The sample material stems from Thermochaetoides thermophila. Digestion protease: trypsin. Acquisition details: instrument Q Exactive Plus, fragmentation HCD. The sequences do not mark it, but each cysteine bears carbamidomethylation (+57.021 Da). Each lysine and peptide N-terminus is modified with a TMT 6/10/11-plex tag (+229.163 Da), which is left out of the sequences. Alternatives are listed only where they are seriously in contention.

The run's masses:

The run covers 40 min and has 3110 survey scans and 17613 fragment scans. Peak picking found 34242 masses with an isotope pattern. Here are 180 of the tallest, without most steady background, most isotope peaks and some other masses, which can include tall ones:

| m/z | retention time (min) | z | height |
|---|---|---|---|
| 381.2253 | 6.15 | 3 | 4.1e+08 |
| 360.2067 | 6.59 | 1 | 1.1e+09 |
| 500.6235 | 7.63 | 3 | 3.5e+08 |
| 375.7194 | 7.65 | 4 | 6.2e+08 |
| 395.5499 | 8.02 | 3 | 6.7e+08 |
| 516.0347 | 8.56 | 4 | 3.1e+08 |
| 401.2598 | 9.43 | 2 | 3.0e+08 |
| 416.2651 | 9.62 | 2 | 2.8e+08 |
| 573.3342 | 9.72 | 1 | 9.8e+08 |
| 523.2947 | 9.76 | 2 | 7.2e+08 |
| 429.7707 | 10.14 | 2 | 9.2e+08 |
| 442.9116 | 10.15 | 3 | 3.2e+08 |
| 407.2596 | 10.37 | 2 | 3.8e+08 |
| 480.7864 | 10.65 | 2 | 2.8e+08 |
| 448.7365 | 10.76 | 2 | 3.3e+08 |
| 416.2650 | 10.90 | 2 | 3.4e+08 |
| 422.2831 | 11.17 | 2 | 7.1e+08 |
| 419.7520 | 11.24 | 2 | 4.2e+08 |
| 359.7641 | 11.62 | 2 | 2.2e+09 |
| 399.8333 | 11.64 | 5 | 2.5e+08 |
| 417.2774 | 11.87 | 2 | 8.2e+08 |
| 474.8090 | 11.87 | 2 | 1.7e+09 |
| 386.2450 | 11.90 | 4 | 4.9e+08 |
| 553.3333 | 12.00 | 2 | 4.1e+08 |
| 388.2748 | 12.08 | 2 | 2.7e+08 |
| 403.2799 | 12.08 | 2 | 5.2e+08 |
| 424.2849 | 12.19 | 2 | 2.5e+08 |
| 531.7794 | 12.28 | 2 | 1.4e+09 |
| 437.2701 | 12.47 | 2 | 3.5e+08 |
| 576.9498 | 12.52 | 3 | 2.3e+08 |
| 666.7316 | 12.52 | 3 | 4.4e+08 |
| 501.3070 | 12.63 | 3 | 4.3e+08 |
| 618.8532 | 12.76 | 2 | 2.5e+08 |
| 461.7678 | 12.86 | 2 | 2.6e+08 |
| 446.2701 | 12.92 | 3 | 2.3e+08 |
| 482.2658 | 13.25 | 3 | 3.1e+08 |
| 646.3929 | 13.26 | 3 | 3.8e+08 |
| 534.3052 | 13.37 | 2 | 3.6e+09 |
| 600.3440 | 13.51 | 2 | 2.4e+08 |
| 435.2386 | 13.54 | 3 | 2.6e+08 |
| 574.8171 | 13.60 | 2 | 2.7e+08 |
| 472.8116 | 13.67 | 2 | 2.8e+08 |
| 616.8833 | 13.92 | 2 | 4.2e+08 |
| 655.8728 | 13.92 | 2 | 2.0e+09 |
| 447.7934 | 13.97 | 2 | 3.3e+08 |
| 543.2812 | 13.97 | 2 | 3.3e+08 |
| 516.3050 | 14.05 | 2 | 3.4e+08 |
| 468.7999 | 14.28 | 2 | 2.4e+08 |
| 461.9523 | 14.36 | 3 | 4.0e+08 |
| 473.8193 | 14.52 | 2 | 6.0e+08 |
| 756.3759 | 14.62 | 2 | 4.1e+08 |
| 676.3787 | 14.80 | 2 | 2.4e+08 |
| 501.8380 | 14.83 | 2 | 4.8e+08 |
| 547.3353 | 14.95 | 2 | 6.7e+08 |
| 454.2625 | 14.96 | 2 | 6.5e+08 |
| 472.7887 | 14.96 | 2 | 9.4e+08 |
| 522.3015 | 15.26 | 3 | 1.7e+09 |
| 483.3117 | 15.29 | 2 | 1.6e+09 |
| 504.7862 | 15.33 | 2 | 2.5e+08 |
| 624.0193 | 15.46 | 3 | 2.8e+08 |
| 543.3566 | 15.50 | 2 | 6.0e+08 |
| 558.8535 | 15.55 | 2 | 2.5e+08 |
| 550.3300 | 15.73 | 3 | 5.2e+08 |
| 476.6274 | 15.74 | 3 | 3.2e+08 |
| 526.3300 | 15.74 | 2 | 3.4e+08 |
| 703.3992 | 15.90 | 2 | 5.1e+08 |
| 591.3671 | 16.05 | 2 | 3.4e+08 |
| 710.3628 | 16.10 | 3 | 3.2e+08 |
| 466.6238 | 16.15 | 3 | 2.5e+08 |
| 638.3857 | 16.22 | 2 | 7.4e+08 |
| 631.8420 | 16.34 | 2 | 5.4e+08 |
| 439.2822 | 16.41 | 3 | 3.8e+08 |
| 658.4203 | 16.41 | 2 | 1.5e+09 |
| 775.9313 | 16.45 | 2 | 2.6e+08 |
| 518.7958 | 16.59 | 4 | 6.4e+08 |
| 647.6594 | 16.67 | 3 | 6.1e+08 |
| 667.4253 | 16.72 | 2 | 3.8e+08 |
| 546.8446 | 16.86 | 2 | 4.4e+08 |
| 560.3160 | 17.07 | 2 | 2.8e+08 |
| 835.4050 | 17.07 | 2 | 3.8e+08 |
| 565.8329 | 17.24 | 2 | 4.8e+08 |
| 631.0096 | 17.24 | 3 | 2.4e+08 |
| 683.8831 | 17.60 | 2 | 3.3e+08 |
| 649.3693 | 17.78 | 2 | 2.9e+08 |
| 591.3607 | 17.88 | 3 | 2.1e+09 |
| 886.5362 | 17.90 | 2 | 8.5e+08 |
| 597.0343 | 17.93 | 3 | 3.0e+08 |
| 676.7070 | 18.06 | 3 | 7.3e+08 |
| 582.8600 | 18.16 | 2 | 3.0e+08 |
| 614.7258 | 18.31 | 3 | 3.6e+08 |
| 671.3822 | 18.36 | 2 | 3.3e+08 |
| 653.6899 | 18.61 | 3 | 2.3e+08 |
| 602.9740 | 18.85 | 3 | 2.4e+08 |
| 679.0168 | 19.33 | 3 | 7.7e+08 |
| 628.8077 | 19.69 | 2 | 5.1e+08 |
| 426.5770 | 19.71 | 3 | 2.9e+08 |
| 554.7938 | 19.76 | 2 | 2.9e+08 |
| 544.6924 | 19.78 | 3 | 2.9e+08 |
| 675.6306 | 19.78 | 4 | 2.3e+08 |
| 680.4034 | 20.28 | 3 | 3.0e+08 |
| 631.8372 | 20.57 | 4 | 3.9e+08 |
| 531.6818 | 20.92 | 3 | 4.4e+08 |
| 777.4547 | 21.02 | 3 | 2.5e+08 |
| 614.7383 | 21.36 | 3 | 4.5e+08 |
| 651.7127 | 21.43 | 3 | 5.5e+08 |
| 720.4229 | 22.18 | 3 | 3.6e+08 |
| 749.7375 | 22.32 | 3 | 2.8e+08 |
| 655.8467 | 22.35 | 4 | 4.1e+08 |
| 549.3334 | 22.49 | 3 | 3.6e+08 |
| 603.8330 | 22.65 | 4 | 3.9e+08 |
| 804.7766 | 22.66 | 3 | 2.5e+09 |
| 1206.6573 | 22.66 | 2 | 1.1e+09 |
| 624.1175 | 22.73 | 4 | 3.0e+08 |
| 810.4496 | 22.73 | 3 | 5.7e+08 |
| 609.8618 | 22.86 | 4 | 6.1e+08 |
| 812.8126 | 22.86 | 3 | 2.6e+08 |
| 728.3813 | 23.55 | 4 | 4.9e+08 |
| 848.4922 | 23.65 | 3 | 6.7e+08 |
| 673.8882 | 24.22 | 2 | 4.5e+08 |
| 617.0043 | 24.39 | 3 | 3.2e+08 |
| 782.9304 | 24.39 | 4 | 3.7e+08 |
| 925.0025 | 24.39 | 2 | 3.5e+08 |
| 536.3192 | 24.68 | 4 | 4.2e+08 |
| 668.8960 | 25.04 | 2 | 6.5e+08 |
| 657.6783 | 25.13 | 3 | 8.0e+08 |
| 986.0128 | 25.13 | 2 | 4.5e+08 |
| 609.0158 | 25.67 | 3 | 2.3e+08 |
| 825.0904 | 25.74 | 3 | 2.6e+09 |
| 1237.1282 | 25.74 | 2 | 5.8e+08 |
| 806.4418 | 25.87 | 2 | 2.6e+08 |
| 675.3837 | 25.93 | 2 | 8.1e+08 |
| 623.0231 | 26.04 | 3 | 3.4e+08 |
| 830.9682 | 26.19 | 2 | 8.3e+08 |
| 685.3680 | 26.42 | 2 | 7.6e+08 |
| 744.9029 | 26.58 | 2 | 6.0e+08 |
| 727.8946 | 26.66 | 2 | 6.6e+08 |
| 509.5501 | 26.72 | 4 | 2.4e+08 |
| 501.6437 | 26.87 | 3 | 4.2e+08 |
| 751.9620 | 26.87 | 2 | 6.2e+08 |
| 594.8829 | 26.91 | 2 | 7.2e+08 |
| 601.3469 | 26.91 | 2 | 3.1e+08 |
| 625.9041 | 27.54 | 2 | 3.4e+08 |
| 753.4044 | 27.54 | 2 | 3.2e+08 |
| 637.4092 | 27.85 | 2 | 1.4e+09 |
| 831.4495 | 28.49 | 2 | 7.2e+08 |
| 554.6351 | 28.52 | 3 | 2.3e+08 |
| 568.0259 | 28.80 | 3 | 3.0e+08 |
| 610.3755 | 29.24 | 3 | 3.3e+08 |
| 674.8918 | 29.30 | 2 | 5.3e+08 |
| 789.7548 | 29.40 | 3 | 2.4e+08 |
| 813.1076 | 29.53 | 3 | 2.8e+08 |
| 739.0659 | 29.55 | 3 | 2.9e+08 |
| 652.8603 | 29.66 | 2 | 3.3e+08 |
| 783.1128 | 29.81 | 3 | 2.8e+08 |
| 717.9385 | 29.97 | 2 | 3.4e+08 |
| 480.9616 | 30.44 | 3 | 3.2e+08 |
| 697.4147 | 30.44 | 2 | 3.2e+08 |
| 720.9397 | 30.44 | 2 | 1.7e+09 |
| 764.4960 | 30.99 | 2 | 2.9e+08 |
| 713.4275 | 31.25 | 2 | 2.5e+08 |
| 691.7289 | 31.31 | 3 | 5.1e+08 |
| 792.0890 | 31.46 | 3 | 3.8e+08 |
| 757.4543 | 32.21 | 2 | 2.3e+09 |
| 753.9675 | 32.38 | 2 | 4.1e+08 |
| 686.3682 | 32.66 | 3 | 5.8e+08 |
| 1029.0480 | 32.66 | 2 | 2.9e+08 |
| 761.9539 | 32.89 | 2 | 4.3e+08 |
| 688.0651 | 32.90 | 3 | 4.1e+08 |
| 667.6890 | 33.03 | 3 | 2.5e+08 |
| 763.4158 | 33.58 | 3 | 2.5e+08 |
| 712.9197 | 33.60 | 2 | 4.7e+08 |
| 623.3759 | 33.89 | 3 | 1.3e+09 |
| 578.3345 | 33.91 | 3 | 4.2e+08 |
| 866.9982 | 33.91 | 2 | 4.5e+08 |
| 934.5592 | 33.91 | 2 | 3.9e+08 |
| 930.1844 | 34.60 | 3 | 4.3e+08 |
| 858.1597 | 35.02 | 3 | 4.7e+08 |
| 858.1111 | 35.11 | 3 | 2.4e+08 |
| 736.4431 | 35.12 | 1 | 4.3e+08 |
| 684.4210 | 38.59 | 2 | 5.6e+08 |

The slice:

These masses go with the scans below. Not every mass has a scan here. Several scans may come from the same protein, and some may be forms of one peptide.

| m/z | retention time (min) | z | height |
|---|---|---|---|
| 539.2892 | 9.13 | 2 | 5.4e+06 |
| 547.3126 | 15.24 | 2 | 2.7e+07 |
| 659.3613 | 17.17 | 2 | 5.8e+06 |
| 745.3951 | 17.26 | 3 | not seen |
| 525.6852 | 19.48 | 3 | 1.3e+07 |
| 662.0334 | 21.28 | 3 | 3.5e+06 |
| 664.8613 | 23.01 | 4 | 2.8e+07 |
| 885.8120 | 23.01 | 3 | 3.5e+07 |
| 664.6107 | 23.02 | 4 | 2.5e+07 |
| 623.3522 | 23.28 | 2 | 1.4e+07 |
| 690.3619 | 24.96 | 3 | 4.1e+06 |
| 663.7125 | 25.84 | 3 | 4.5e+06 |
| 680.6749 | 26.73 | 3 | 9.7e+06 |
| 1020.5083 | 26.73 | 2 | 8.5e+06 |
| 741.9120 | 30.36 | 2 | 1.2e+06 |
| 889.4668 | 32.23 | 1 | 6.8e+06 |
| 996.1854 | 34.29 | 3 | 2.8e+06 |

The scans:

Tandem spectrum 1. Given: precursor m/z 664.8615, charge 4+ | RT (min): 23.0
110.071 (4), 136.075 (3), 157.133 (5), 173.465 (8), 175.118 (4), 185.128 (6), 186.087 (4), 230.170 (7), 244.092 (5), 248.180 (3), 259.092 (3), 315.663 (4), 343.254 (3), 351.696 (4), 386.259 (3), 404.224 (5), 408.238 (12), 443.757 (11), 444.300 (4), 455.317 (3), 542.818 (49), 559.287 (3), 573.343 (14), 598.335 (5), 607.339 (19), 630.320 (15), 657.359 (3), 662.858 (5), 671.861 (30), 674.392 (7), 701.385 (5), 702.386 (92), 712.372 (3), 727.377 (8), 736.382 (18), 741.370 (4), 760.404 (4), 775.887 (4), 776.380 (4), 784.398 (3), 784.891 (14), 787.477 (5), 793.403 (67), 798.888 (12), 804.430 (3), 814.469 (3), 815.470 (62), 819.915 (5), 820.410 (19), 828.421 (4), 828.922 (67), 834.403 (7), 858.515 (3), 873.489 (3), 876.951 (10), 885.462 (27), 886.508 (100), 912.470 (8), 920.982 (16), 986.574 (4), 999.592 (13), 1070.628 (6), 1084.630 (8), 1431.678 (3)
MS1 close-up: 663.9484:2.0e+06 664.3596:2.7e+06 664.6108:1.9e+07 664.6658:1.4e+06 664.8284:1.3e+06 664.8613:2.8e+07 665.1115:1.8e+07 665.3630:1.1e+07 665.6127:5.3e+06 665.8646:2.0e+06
Fragment matches: 175.118 = y1; 404.224 = y3; 630.320 = y5; 315.663 = y5^2; 1084.630 = y7; 542.818 = y7^2; 607.339 = y8^2; 671.861 = y9^2; 736.382 = y10^2; 793.403 = y11^2; 828.922 = y12^2; 885.462 = y13^2; 920.982 = y14^2; 343.254 = b1; 444.300 = b2; 573.343 = b3; 702.386 = b4; 815.470 = b5; 886.508 = b6; 999.592 = b7; 1070.628 = b8; 598.335 = y8-H2O^2; 662.858 = y9-H2O^2; 727.377 = y10-H2O^2; 784.398 = y11-H2O^2; 784.891 = y11-NH3^2; 819.915 = y12-H2O^2; 820.410 = y12-NH3^2; 876.951 = y13-NH3^2; 912.470 = y14-NH3^2; 674.392 = a4; 787.477 = a5; 858.515 = a6; 157.133 = int LA-CO; 185.128 = int LA; 186.087 = int AN; 244.092 = int NE; 259.092 = int EE; 455.317 = int PK; 230.170 = whole tag
Possible identities: {"LTEELALANEEEPKPEQTR as its M+1 isotope": "99%"}
Protein: Altered inheritance of mitochondria protein 21 (CTHT_0042770, G0SAM1, Chaetomium thermophilum)

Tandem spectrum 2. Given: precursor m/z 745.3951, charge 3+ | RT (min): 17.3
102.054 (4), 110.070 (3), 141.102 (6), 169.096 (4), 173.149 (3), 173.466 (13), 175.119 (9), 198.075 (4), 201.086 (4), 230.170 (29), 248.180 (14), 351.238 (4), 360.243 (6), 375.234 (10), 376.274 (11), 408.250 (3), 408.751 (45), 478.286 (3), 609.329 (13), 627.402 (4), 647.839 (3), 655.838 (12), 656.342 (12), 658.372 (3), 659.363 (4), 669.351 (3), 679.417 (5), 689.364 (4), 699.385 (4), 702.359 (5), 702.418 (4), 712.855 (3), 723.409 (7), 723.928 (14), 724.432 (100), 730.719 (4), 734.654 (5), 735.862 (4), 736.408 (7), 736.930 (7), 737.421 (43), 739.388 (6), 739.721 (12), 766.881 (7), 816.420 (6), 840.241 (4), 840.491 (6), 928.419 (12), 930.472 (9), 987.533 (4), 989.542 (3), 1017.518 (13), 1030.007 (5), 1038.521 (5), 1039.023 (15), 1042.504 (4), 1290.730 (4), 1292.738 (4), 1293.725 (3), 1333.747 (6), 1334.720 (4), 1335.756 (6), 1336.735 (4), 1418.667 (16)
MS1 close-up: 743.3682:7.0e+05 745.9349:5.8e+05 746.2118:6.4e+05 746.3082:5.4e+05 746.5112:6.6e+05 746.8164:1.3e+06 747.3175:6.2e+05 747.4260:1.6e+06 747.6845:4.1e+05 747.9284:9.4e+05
Fragment matches: 175.119 = y1; 375.234 = y3; 702.418 = y6; 1017.518 = y9; 1418.667 = y13; 351.238 = b2^2; 408.751 = b3^2; 609.329 = b7^2; 702.359 = b9^2; 766.881 = b10^2; 816.420 = b11^2; 930.472 = b13^2; 739.388 = precursor-H2O^3; 739.721 = precursor-NH3^3; 102.054 = imm. E; 230.170 = whole tag
Possible identities: {"NKN[Deamidated]TNADGEEVLDTVR": "98%"}
Protein: Uncharacterized protein (CTHT_0060070, G0SEX8, Chaetomium thermophilum)

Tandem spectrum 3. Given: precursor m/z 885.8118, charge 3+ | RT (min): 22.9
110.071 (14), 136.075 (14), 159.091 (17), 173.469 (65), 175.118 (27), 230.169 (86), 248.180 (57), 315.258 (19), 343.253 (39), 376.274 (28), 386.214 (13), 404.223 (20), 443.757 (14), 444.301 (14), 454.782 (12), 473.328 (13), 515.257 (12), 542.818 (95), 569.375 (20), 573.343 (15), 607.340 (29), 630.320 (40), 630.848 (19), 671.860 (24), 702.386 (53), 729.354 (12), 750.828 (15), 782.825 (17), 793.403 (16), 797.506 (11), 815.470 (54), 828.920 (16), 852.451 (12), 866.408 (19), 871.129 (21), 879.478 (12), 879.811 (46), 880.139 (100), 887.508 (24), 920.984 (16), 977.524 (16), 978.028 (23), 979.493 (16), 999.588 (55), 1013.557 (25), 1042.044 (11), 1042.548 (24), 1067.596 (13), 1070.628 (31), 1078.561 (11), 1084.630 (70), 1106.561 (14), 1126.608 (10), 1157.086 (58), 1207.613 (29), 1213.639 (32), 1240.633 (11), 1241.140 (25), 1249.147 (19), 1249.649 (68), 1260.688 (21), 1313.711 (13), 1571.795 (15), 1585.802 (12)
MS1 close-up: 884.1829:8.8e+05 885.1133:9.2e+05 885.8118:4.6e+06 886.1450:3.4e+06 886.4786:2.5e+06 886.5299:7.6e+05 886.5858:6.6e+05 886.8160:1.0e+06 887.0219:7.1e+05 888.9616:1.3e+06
Fragment matches: 175.118 = y1; 404.223 = y3; 630.320 = y5; 1084.630 = y7; 542.818 = y7^2; 607.340 = y8^2; 671.860 = y9^2; 1585.802 = y11; 793.403 = y11^2; 828.920 = y12^2; 920.984 = y14^2; 977.524 = y15^2; 1042.044 = y16^2; 1106.561 = y17^2; 1157.086 = y18^2; 343.253 = b1; 444.301 = b2; 573.343 = b3; 702.386 = b4; 815.470 = b5; 999.588 = b7; 1070.628 = b8; 1313.711 = b10; 1571.795 = b12; 1013.557 = b14^2; 1126.608 = b16^2; 386.214 = y3-H2O; 515.257 = y4-H2O; 1067.596 = y7-NH3; 315.258 = a1; 879.811 = precursor-H2O^3; 880.139 = precursor-NH3^3; 230.169 = whole tag; 978.028 = y15^2 iso1; 1042.548 = y16^2 iso1
Possible identities: {"LTEELALANEEEPKPEQTR": "99%"}
Protein: Altered inheritance of mitochondria protein 21 (CTHT_0042770, G0SAM1, Chaetomium thermophilum)

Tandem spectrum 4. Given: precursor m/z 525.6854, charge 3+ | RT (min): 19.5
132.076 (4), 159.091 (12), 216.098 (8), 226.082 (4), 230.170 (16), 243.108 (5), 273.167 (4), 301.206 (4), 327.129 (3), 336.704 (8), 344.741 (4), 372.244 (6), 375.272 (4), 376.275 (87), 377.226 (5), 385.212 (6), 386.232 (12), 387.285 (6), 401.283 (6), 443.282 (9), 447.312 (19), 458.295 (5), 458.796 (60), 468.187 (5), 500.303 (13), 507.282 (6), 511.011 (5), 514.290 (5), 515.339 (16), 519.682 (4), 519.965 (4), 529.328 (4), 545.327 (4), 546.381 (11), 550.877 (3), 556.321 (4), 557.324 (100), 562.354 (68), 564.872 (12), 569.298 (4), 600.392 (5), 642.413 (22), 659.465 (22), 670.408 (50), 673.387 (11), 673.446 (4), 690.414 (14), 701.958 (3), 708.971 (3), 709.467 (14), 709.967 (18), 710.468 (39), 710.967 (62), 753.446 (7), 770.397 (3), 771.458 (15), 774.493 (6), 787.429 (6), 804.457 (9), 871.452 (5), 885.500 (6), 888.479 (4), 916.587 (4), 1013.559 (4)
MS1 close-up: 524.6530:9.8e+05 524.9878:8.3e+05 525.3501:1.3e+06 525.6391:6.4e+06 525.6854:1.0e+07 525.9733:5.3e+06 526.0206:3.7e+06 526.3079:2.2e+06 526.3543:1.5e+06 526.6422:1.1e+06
Fragment matches: 376.275 = y1; 447.312 = y2; 546.381 = y3; 659.465 = y4; 774.493 = y5; 344.741 = b2^2; 401.283 = b3^2; 916.587 = b4; 458.796 = b4^2; 515.339 = b5^2; 564.872 = b6^2; 600.392 = b7^2; 519.682 = precursor-H2O^3; 230.170 = whole tag
Possible identities: {"KTLDLVAK": "99%"}
Protein: Dehydrogenase-like protein (CTHT_0028640, G0S7S4, Chaetomium thermophilum)
Likely interfering peptide: AAAGGITNQWK, 3+, precursor 525.64. Ions: 372.244 = b2; 443.282 = b3; 500.303 = b4; 557.324 = b5; 562.354 = y2; 670.408 = b6; 690.414 = y3; 771.458 = b7; 804.457 = y4; 885.500 = b8; 1013.559 = b9

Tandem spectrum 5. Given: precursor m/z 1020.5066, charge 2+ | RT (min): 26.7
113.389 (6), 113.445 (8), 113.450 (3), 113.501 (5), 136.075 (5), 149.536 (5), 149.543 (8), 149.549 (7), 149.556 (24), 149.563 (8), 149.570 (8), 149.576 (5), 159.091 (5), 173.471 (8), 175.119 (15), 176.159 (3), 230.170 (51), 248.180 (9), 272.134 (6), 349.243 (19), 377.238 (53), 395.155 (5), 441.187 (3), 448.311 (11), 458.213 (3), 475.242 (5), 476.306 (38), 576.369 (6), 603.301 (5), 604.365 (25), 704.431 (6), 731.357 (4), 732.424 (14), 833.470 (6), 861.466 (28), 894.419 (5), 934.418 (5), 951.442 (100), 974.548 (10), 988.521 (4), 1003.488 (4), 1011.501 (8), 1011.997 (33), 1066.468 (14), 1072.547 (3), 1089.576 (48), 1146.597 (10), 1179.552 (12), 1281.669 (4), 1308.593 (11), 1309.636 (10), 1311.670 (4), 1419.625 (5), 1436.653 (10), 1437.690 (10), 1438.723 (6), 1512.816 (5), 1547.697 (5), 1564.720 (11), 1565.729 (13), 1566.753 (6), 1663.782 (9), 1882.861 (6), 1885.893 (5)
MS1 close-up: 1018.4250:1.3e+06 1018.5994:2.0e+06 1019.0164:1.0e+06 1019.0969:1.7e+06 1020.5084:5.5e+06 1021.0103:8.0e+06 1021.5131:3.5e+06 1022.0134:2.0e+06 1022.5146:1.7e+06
Fragment matches: 175.119 = y1; 475.242 = y3; 603.301 = y4; 731.357 = y5; 894.419 = y6; 951.442 = y7; 1066.468 = y8; 1179.552 = y9; 1308.593 = y10; 1436.653 = y11; 1564.720 = y12; 1663.782 = y13; 377.238 = b1; 476.306 = b2; 604.365 = b3; 732.424 = b4; 861.466 = b5; 974.548 = b6; 1089.576 = b7; 1146.597 = b8; 272.134 = y2-NH3; 458.213 = y3-NH3; 934.418 = y7-NH3; 1419.625 = y11-NH3; 1547.697 = y12-NH3; 1072.547 = b7-NH3; 349.243 = a1; 448.311 = a2; 576.369 = a3; 704.431 = a4; 833.470 = a5; 1011.501 = precursor-H2O^2; 1011.997 = precursor-NH3^2; 136.075 = imm. Y; 159.091 = imm. W; 230.170 = whole tag; 1565.729 = y12 iso1
Possible identities: {"FVQQELDGYQQWNR": "99%"}
Protein: 2,5-diamino-6-ribosylamino-4(3H)-pyrimidinone 5'-phosphate reductase (CTHT_0033310, G0S5K8, Chaetomium thermophilum)

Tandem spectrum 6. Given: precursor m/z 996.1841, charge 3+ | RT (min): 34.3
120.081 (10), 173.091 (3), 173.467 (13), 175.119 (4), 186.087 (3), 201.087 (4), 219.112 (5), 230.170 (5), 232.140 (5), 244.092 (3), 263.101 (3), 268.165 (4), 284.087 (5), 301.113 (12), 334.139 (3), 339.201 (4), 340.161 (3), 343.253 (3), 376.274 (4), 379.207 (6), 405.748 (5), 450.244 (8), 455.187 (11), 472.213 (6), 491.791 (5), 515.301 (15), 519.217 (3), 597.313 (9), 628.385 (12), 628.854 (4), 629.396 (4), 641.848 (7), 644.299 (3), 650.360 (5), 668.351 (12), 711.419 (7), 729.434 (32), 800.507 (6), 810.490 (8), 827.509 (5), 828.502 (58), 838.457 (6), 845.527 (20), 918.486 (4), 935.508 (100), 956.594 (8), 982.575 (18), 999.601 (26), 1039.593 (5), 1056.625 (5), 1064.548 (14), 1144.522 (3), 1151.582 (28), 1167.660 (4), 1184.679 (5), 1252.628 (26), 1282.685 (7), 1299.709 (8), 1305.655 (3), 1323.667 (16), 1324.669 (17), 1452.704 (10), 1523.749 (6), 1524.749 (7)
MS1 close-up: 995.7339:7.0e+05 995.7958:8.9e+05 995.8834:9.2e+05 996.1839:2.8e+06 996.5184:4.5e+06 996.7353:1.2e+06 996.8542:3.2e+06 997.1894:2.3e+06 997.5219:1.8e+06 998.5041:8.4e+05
Fragment matches: no ion series assigned
Possible identities: unknown

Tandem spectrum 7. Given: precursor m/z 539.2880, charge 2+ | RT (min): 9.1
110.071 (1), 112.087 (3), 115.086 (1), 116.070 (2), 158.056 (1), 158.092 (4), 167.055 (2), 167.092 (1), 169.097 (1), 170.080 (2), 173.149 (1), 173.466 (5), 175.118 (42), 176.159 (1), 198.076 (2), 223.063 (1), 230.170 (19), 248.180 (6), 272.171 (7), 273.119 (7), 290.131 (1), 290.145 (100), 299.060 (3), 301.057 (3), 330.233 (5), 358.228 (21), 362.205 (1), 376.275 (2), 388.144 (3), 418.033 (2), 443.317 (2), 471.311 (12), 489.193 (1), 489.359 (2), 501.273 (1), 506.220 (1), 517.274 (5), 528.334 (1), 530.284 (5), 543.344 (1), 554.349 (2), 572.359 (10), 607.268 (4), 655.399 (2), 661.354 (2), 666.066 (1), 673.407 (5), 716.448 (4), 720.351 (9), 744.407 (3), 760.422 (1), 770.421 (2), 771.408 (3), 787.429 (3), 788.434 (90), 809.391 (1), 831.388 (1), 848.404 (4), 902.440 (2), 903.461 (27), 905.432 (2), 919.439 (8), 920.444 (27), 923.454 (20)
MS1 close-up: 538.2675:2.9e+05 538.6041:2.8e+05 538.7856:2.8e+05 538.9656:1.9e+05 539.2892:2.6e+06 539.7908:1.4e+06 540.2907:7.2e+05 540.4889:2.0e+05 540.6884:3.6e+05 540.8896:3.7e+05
Fragment matches: 175.118 = y1; 290.145 = y2; 506.220 = y4; 607.268 = y5; 720.351 = y6; 358.228 = b1; 471.311 = b2; 572.359 = b3; 673.407 = b4; 788.434 = b5; 903.461 = b6; 158.092 = y1-NH3; 273.119 = y2-NH3; 388.144 = y3-NH3; 489.193 = y4-NH3; 554.349 = b3-H2O; 655.399 = b4-H2O; 770.421 = b5-H2O; 771.408 = b5-NH3; 330.233 = a1; 443.317 = a2; 530.284 = precursor-H2O^2; 112.087 = imm. R-NH3; 230.170 = whole tag
Possible identities: {"QLTTDDR": "99%"}
Protein: chitin synthase (CTHT_0030060, G0S3N8, Chaetomium thermophilum)

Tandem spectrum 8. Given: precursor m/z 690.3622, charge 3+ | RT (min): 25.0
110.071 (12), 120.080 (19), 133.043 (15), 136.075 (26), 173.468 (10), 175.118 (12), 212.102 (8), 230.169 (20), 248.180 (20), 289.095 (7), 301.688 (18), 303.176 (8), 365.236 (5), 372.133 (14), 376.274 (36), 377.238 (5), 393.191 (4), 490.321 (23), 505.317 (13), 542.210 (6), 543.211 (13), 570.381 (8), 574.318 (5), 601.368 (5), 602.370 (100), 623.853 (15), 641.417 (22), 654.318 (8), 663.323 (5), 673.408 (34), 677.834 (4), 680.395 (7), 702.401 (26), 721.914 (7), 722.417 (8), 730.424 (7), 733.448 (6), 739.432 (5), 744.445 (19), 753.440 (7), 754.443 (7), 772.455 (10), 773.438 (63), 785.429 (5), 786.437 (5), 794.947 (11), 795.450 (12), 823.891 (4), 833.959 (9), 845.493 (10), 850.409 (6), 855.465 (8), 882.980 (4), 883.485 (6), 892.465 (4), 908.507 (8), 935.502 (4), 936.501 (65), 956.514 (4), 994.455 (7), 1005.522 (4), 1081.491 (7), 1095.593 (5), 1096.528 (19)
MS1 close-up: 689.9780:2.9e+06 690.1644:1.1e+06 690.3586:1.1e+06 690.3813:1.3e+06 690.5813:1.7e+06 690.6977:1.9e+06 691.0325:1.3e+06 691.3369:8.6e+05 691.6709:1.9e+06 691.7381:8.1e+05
Fragment matches: 376.274 = y1; 505.317 = y2; 602.370 = y3; 301.688 = y3^2; 673.408 = y4; 744.445 = y5; 845.493 = y6; 377.238 = b1; 490.321 = b2; 702.401 = b4; 773.438 = b5; 936.501 = b6; 1096.528 = b7; 956.514 = y7-NH3; 908.507 = a6; 289.095 = int CQ; 120.080 = imm. F; 133.043 = imm. C(cam); 136.075 = imm. Y; 230.169 = whole tag
Possible identities: {"FLPDAYCQTAAPEK": "99%"}
Protein: chitin synthase (CTHT_0030060, G0S3N8, Chaetomium thermophilum)

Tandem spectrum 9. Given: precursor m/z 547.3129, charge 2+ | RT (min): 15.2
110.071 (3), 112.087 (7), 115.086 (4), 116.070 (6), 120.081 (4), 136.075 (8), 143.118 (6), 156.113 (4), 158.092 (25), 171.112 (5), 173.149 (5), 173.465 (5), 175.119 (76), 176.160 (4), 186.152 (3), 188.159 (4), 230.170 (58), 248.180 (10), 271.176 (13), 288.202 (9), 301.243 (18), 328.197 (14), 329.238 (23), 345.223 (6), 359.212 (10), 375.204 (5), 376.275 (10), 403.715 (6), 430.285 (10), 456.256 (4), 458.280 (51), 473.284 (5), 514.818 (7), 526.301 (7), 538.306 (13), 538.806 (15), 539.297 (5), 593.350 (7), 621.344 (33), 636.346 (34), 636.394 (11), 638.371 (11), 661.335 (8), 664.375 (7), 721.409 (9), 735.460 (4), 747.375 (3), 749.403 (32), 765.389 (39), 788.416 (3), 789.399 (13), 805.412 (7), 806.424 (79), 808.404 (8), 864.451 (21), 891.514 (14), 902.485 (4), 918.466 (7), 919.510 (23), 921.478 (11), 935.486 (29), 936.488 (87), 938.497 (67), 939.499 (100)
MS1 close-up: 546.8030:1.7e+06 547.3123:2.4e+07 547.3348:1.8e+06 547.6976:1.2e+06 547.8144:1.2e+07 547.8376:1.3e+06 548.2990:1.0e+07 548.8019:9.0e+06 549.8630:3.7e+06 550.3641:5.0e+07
Fragment matches: 175.119 = y1; 288.202 = y2; 345.223 = y3; 473.284 = y4; 636.346 = y5; 765.389 = y6; 329.238 = b1; 458.280 = b2; 621.344 = b3; 749.403 = b4; 806.424 = b5; 919.510 = b6; 158.092 = y1-NH3; 271.176 = y2-NH3; 328.197 = y3-NH3; 456.256 = y4-NH3; 747.375 = y6-H2O; 788.416 = b5-H2O; 789.399 = b5-NH3; 902.485 = b6-NH3; 301.243 = a1; 430.285 = a2; 593.350 = a3; 721.409 = a4; 891.514 = a6; 538.306 = precursor-H2O^2; 538.806 = precursor-NH3^2; 143.118 = int GL-CO; 171.112 = int GL; 112.087 = imm. R-NH3; 136.075 = imm. Y; 230.170 = whole tag
Possible identities: {"VEYQGLR": "99%"}
Protein: Thioredoxin domain-containing protein (CTHT_0038460, G0S8L0, Chaetomium thermophilum)

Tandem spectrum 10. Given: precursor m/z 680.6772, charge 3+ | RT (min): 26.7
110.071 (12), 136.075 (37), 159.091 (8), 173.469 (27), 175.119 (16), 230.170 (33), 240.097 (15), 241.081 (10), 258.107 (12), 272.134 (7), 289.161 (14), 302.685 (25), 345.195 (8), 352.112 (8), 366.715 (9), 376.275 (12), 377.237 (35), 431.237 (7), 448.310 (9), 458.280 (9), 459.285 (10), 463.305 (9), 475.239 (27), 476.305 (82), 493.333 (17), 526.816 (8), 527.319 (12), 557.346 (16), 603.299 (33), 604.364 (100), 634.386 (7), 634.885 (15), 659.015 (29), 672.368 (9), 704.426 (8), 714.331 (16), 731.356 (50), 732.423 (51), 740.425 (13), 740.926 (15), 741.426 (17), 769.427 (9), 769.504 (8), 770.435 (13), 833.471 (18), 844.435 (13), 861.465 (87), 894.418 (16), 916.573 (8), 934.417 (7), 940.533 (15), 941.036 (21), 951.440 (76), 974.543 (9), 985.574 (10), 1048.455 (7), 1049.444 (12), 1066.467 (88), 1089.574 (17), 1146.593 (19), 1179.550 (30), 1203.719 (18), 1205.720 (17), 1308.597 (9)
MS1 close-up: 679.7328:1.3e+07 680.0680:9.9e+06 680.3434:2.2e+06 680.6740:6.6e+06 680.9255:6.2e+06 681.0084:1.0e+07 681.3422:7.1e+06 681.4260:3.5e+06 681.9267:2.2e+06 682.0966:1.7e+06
The same neutral mass as scan 5, in a different charge state and at about the same time. Shared peaks include that scan's y3, y4, y5, y6, y7, y8, y9 and y10.
Fragment matches: 175.119 = y1; 289.161 = y2; 475.239 = y3; 603.299 = y4; 731.356 = y5; 894.418 = y6; 951.440 = y7; 1066.467 = y8; 1179.550 = y9; 1308.597 = y10; 377.237 = b1; 476.305 = b2; 604.364 = b3; 732.423 = b4; 861.465 = b5; 974.543 = b6; 1089.574 = b7; 1146.593 = b8; 272.134 = y2-NH3; 714.331 = y5-NH3; 934.417 = y7-NH3; 1048.455 = y8-H2O; 1049.444 = y8-NH3; 844.435 = b5-NH3; 448.310 = a2; 704.426 = a4; 833.471 = a5; 240.097 = int QE-H2O; 258.107 = int QE; 136.075 = imm. Y; 159.091 = imm. W; 230.170 = whole tag
Possible identities: {"FVQQELDGYQQWNR": "99%"}
Protein: 2,5-diamino-6-ribosylamino-4(3H)-pyrimidinone 5'-phosphate reductase (CTHT_0033310, G0S5K8, Chaetomium thermophilum)

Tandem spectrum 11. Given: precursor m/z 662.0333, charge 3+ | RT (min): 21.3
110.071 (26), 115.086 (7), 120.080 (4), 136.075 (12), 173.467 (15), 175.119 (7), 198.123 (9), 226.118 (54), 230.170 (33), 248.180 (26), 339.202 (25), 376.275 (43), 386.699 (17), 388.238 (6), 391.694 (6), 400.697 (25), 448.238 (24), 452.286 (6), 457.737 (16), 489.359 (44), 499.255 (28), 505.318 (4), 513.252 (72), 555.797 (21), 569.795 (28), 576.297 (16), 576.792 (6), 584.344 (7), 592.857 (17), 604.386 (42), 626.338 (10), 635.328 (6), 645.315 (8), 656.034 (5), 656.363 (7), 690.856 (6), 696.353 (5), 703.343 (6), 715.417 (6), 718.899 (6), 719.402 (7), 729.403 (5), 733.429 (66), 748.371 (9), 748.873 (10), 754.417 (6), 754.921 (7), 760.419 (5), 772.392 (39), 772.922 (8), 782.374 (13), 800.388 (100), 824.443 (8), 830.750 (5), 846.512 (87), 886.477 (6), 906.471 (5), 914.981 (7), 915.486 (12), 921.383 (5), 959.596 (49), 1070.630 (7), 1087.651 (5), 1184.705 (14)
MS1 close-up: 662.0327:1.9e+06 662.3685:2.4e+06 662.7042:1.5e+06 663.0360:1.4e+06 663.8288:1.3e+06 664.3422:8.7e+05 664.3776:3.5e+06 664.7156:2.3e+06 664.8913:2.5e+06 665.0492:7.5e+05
Fragment matches: 376.275 = y1; 489.359 = y2; 604.386 = y3; 733.429 = y4; 846.512 = y5; 959.596 = y6; 1087.651 = y7; 1184.705 = y8; 592.857 = y8^2; 448.238 = b1; 576.297 = b2; 800.388 = b4; 400.697 = b4^2; 513.252 = b6^2; 569.795 = b7^2; 626.338 = b8^2; 690.856 = b9^2; 748.371 = b10^2; 715.417 = y4-H2O; 1070.630 = y7-NH3; 584.344 = y8-NH3^2; 760.419 = y11-NH3^2; 645.315 = b3-H2O; 782.374 = b4-H2O; 391.694 = b4-H2O^2; 635.328 = a3; 772.392 = a4; 656.034 = precursor-H2O^3; 656.363 = precursor-NH3^3; 198.123 = int PQ-CO; 226.118 = int PQ; 339.202 = int PQI; 452.286 = int PQIL; 696.353 = int PQILED; 110.071 = imm. H; 230.170 = whole tag; 748.873 = b10^2 iso1
Possible identities: {"W[Dioxidation]QSHPQILEDLK": "90%"}
Protein: Dehydrogenase-like protein (CTHT_0028640, G0S7S4, Chaetomium thermophilum)

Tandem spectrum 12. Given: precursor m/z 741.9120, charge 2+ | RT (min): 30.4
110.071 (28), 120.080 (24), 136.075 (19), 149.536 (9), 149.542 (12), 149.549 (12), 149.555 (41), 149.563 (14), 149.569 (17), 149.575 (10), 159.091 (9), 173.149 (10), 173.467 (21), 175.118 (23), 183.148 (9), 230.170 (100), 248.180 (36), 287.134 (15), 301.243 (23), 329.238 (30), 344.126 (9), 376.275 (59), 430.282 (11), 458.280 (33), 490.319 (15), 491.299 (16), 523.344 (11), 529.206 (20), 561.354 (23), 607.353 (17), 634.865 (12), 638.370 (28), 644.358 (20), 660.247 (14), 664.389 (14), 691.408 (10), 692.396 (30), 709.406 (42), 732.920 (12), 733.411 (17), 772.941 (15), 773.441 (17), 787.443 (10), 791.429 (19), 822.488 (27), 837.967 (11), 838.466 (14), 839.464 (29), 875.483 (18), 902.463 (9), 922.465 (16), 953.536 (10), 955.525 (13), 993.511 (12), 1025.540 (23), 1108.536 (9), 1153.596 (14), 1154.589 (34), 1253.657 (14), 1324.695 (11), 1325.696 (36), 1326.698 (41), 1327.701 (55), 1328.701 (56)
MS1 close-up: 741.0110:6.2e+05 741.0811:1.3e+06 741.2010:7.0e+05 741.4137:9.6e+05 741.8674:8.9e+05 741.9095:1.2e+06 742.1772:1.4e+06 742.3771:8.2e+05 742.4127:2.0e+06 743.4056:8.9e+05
Fragment matches: 376.275 = y1; 490.319 = y2; 561.354 = y3; 692.396 = y4; 839.464 = y5; 1025.540 = y6; 1154.589 = y7; 329.238 = b1; 458.280 = b2; 644.358 = b3; 791.429 = b4; 922.465 = b5; 993.511 = b6; 301.243 = a1; 430.282 = a2; 120.080 = imm. F; 159.091 = imm. W; 230.170 = whole tag
Possible identities: {"VEWFMANK": "99%"}
Protein: Mannosyl-oligosaccharide glucosidase (CTHT_0005930, G0RY98, Chaetomium thermophilum)

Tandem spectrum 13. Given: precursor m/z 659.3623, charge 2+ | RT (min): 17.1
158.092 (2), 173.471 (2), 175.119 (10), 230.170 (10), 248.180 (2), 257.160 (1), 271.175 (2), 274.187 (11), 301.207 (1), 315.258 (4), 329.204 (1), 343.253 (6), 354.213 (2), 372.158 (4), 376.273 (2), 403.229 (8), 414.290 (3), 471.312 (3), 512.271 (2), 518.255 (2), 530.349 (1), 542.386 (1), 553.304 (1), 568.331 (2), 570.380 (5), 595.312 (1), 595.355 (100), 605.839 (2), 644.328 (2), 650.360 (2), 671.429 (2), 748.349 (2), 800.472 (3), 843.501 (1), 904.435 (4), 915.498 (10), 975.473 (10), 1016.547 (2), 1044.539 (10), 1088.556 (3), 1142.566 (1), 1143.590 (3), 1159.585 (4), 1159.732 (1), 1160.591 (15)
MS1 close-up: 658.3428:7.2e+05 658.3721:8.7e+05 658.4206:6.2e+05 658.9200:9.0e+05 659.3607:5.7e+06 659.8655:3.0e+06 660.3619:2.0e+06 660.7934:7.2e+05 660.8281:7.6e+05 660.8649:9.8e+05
Fragment matches: 175.119 = y1; 274.187 = y2; 403.229 = y3; 518.255 = y4; 748.349 = y6; 904.435 = y8; 975.473 = y9; 343.253 = b1; 414.290 = b2; 471.312 = b3; 570.380 = b4; 671.429 = b5; 800.472 = b6; 915.498 = b7; 1044.539 = b8; 158.092 = y1-NH3; 257.160 = y2-NH3; 315.258 = a1; 542.386 = a4; 1016.547 = a8; 650.360 = precursor-H2O^2; 230.170 = whole tag
Possible identities: {"LAGVTEDEVR": "99%"}
Protein: III C-methyltransferase-like protein (CTHT_0001170, G0RZ00, Chaetomium thermophilum)

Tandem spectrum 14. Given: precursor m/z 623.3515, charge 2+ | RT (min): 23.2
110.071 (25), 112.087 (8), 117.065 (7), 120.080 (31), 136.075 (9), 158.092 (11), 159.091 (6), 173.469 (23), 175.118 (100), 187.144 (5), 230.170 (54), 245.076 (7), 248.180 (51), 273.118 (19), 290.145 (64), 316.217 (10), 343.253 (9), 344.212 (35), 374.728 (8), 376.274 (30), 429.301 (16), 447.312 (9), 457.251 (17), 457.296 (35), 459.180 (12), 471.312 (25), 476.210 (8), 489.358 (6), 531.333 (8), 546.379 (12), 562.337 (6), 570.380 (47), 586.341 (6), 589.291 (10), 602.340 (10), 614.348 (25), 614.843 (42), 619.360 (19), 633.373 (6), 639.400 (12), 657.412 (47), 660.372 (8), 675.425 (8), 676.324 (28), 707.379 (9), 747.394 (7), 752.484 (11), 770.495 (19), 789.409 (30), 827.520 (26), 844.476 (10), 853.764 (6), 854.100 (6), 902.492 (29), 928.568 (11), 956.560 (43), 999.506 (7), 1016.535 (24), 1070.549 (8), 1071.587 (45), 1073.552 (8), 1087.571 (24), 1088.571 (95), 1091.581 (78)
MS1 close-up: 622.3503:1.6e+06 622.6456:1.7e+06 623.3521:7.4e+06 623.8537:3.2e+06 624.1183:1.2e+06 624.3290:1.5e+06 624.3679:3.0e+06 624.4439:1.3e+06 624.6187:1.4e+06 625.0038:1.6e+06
Fragment matches: 175.118 = y1; 290.145 = y2; 476.210 = y4; 589.291 = y5; 676.324 = y6; 789.409 = y7; 902.492 = y8; 344.212 = b1; 457.296 = b2; 570.380 = b3; 657.412 = b4; 770.495 = b5; 827.520 = b6; 956.560 = b7; 1071.587 = b8; 158.092 = y1-NH3; 273.118 = y2-NH3; 459.180 = y4-NH3; 639.400 = b4-H2O; 752.484 = b5-H2O; 316.217 = a1; 429.301 = a2; 928.568 = a7; 614.348 = precursor-H2O^2; 614.843 = precursor-NH3^2; 245.076 = int ED; 112.087 = imm. R-NH3; 230.170 = whole tag
Possible identities: {"NLLSLGEDR": "99%"}
Protein: chitin synthase (CTHT_0030060, G0S3N8, Chaetomium thermophilum)

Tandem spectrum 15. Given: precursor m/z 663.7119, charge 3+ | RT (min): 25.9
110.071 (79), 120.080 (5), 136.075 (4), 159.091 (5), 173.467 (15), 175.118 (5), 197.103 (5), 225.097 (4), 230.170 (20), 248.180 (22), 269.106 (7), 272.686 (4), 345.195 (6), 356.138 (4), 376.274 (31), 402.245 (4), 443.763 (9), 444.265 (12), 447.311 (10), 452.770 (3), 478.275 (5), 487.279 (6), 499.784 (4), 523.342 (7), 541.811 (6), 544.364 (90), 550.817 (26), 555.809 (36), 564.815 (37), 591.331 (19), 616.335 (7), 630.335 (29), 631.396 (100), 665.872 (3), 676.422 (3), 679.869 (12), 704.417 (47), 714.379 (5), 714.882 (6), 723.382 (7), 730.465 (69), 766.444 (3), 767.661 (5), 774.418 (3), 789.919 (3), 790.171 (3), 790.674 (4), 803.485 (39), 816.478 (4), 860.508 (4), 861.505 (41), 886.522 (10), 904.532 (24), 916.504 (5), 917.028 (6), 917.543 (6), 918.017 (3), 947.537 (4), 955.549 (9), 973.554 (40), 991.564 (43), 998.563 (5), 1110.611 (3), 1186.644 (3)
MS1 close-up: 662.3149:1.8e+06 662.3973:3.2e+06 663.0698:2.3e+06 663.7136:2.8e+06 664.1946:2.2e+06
Fragment matches: 376.274 = y1; 447.311 = y2; 544.364 = y3; 272.686 = y3^2; 631.396 = y4; 730.465 = y5; 861.505 = y6; 998.563 = y7; 499.784 = y7^2; 1186.644 = y9; 345.195 = b1; 444.265 = b2; 591.331 = b3; 704.417 = b4; 803.485 = b5; 904.532 = b6; 991.564 = b7; 564.815 = b8^2; 630.335 = b9^2; 679.869 = b10^2; 723.382 = b11^2; 886.522 = b6-H2O; 973.554 = b7-H2O; 1110.611 = b8-H2O; 555.809 = b8-H2O^2; 714.379 = b11-H2O^2; 676.422 = a4; 197.103 = int SH-CO; 225.097 = int SH; 269.106 = int HM; 356.138 = int SHM; 110.071 = imm. H; 120.080 = imm. F; 230.170 = whole tag; 714.882 = b11-H2O^2 iso1
Possible identities: {"DVFLVTSHMVSPAK": "99%"}
Protein: 2,5-diamino-6-ribosylamino-4(3H)-pyrimidinone 5'-phosphate reductase (CTHT_0033310, G0S5K8, Chaetomium thermophilum)

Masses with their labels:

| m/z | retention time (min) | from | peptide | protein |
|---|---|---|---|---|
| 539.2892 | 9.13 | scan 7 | QLTTDDR | chitin synthase (G0S3N8) |
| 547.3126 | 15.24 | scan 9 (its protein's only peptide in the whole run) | VEYQGLR | Thioredoxin domain-containing protein (G0S8L0) (rests on one peptide) |
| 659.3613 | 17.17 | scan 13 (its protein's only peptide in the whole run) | LAGVTEDEVR | III C-methyltransferase-like protein (G0RZ00) (rests on one peptide) |
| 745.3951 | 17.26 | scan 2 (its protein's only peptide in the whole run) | NKN[Deamidated]TNADGEEVLDTVR | Uncharacterized protein (G0SEX8) (rests on one peptide) |
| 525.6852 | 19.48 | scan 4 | KTLDLVAK | Dehydrogenase-like protein (G0S7S4) |
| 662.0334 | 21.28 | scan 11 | W[Dioxidation]QSHPQILEDLK | Dehydrogenase-like protein (G0S7S4) |
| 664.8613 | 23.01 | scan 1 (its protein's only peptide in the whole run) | LTEELALANEEEPKPEQTR as its M+1 isotope | Altered inheritance of mitochondria protein 21 (G0SAM1) (rests on one peptide) |
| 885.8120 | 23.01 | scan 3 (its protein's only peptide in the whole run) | LTEELALANEEEPKPEQTR | Altered inheritance of mitochondria protein 21 (G0SAM1) (rests on one peptide) |
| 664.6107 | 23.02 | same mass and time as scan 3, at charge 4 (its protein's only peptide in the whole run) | LTEELALANEEEPKPEQTR | Altered inheritance of mitochondria protein 21 (G0SAM1) (rests on one peptide) |
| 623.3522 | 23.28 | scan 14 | NLLSLGEDR | chitin synthase (G0S3N8) |
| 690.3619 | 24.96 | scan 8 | FLPDAYCQTAAPEK | chitin synthase (G0S3N8) |
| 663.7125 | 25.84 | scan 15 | DVFLVTSHMVSPAK | 2,5-diamino-6-ribosylamino-4(3H)-pyrimidinone 5'-phosphate reductase (G0S5K8) |
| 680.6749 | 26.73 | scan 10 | FVQQELDGYQQWNR | 2,5-diamino-6-ribosylamino-4(3H)-pyrimidinone 5'-phosphate reductase (G0S5K8) |
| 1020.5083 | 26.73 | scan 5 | FVQQELDGYQQWNR | 2,5-diamino-6-ribosylamino-4(3H)-pyrimidinone 5'-phosphate reductase (G0S5K8) |
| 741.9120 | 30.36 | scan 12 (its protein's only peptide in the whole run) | VEWFMANK | Mannosyl-oligosaccharide glucosidase (G0RY98) (rests on one peptide) |
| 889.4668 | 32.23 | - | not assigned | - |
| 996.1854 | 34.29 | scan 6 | not assigned | - |

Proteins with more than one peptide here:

- Scans 4 and 11: 2 peptides of Dehydrogenase-like protein (CTHT_0028640, G0S7S4, Chaetomium thermophilum). These scans cover residues 19-26 and 50-61 of its 454 residues.
- Scans 5, 10 and 15: 2 peptides of 2,5-diamino-6-ribosylamino-4(3H)-pyrimidinone 5'-phosphate reductase (CTHT_0033310, G0S5K8, Chaetomium thermophilum). These scans cover residues 599-612 and 983-996 of its 1122 residues.
- Scans 7, 8 and 14: 3 peptides of chitin synthase (CTHT_0030060, G0S3N8, Chaetomium thermophilum). These scans cover residues 309-315, 1350-1358 and 1375-1388 of its 1789 residues.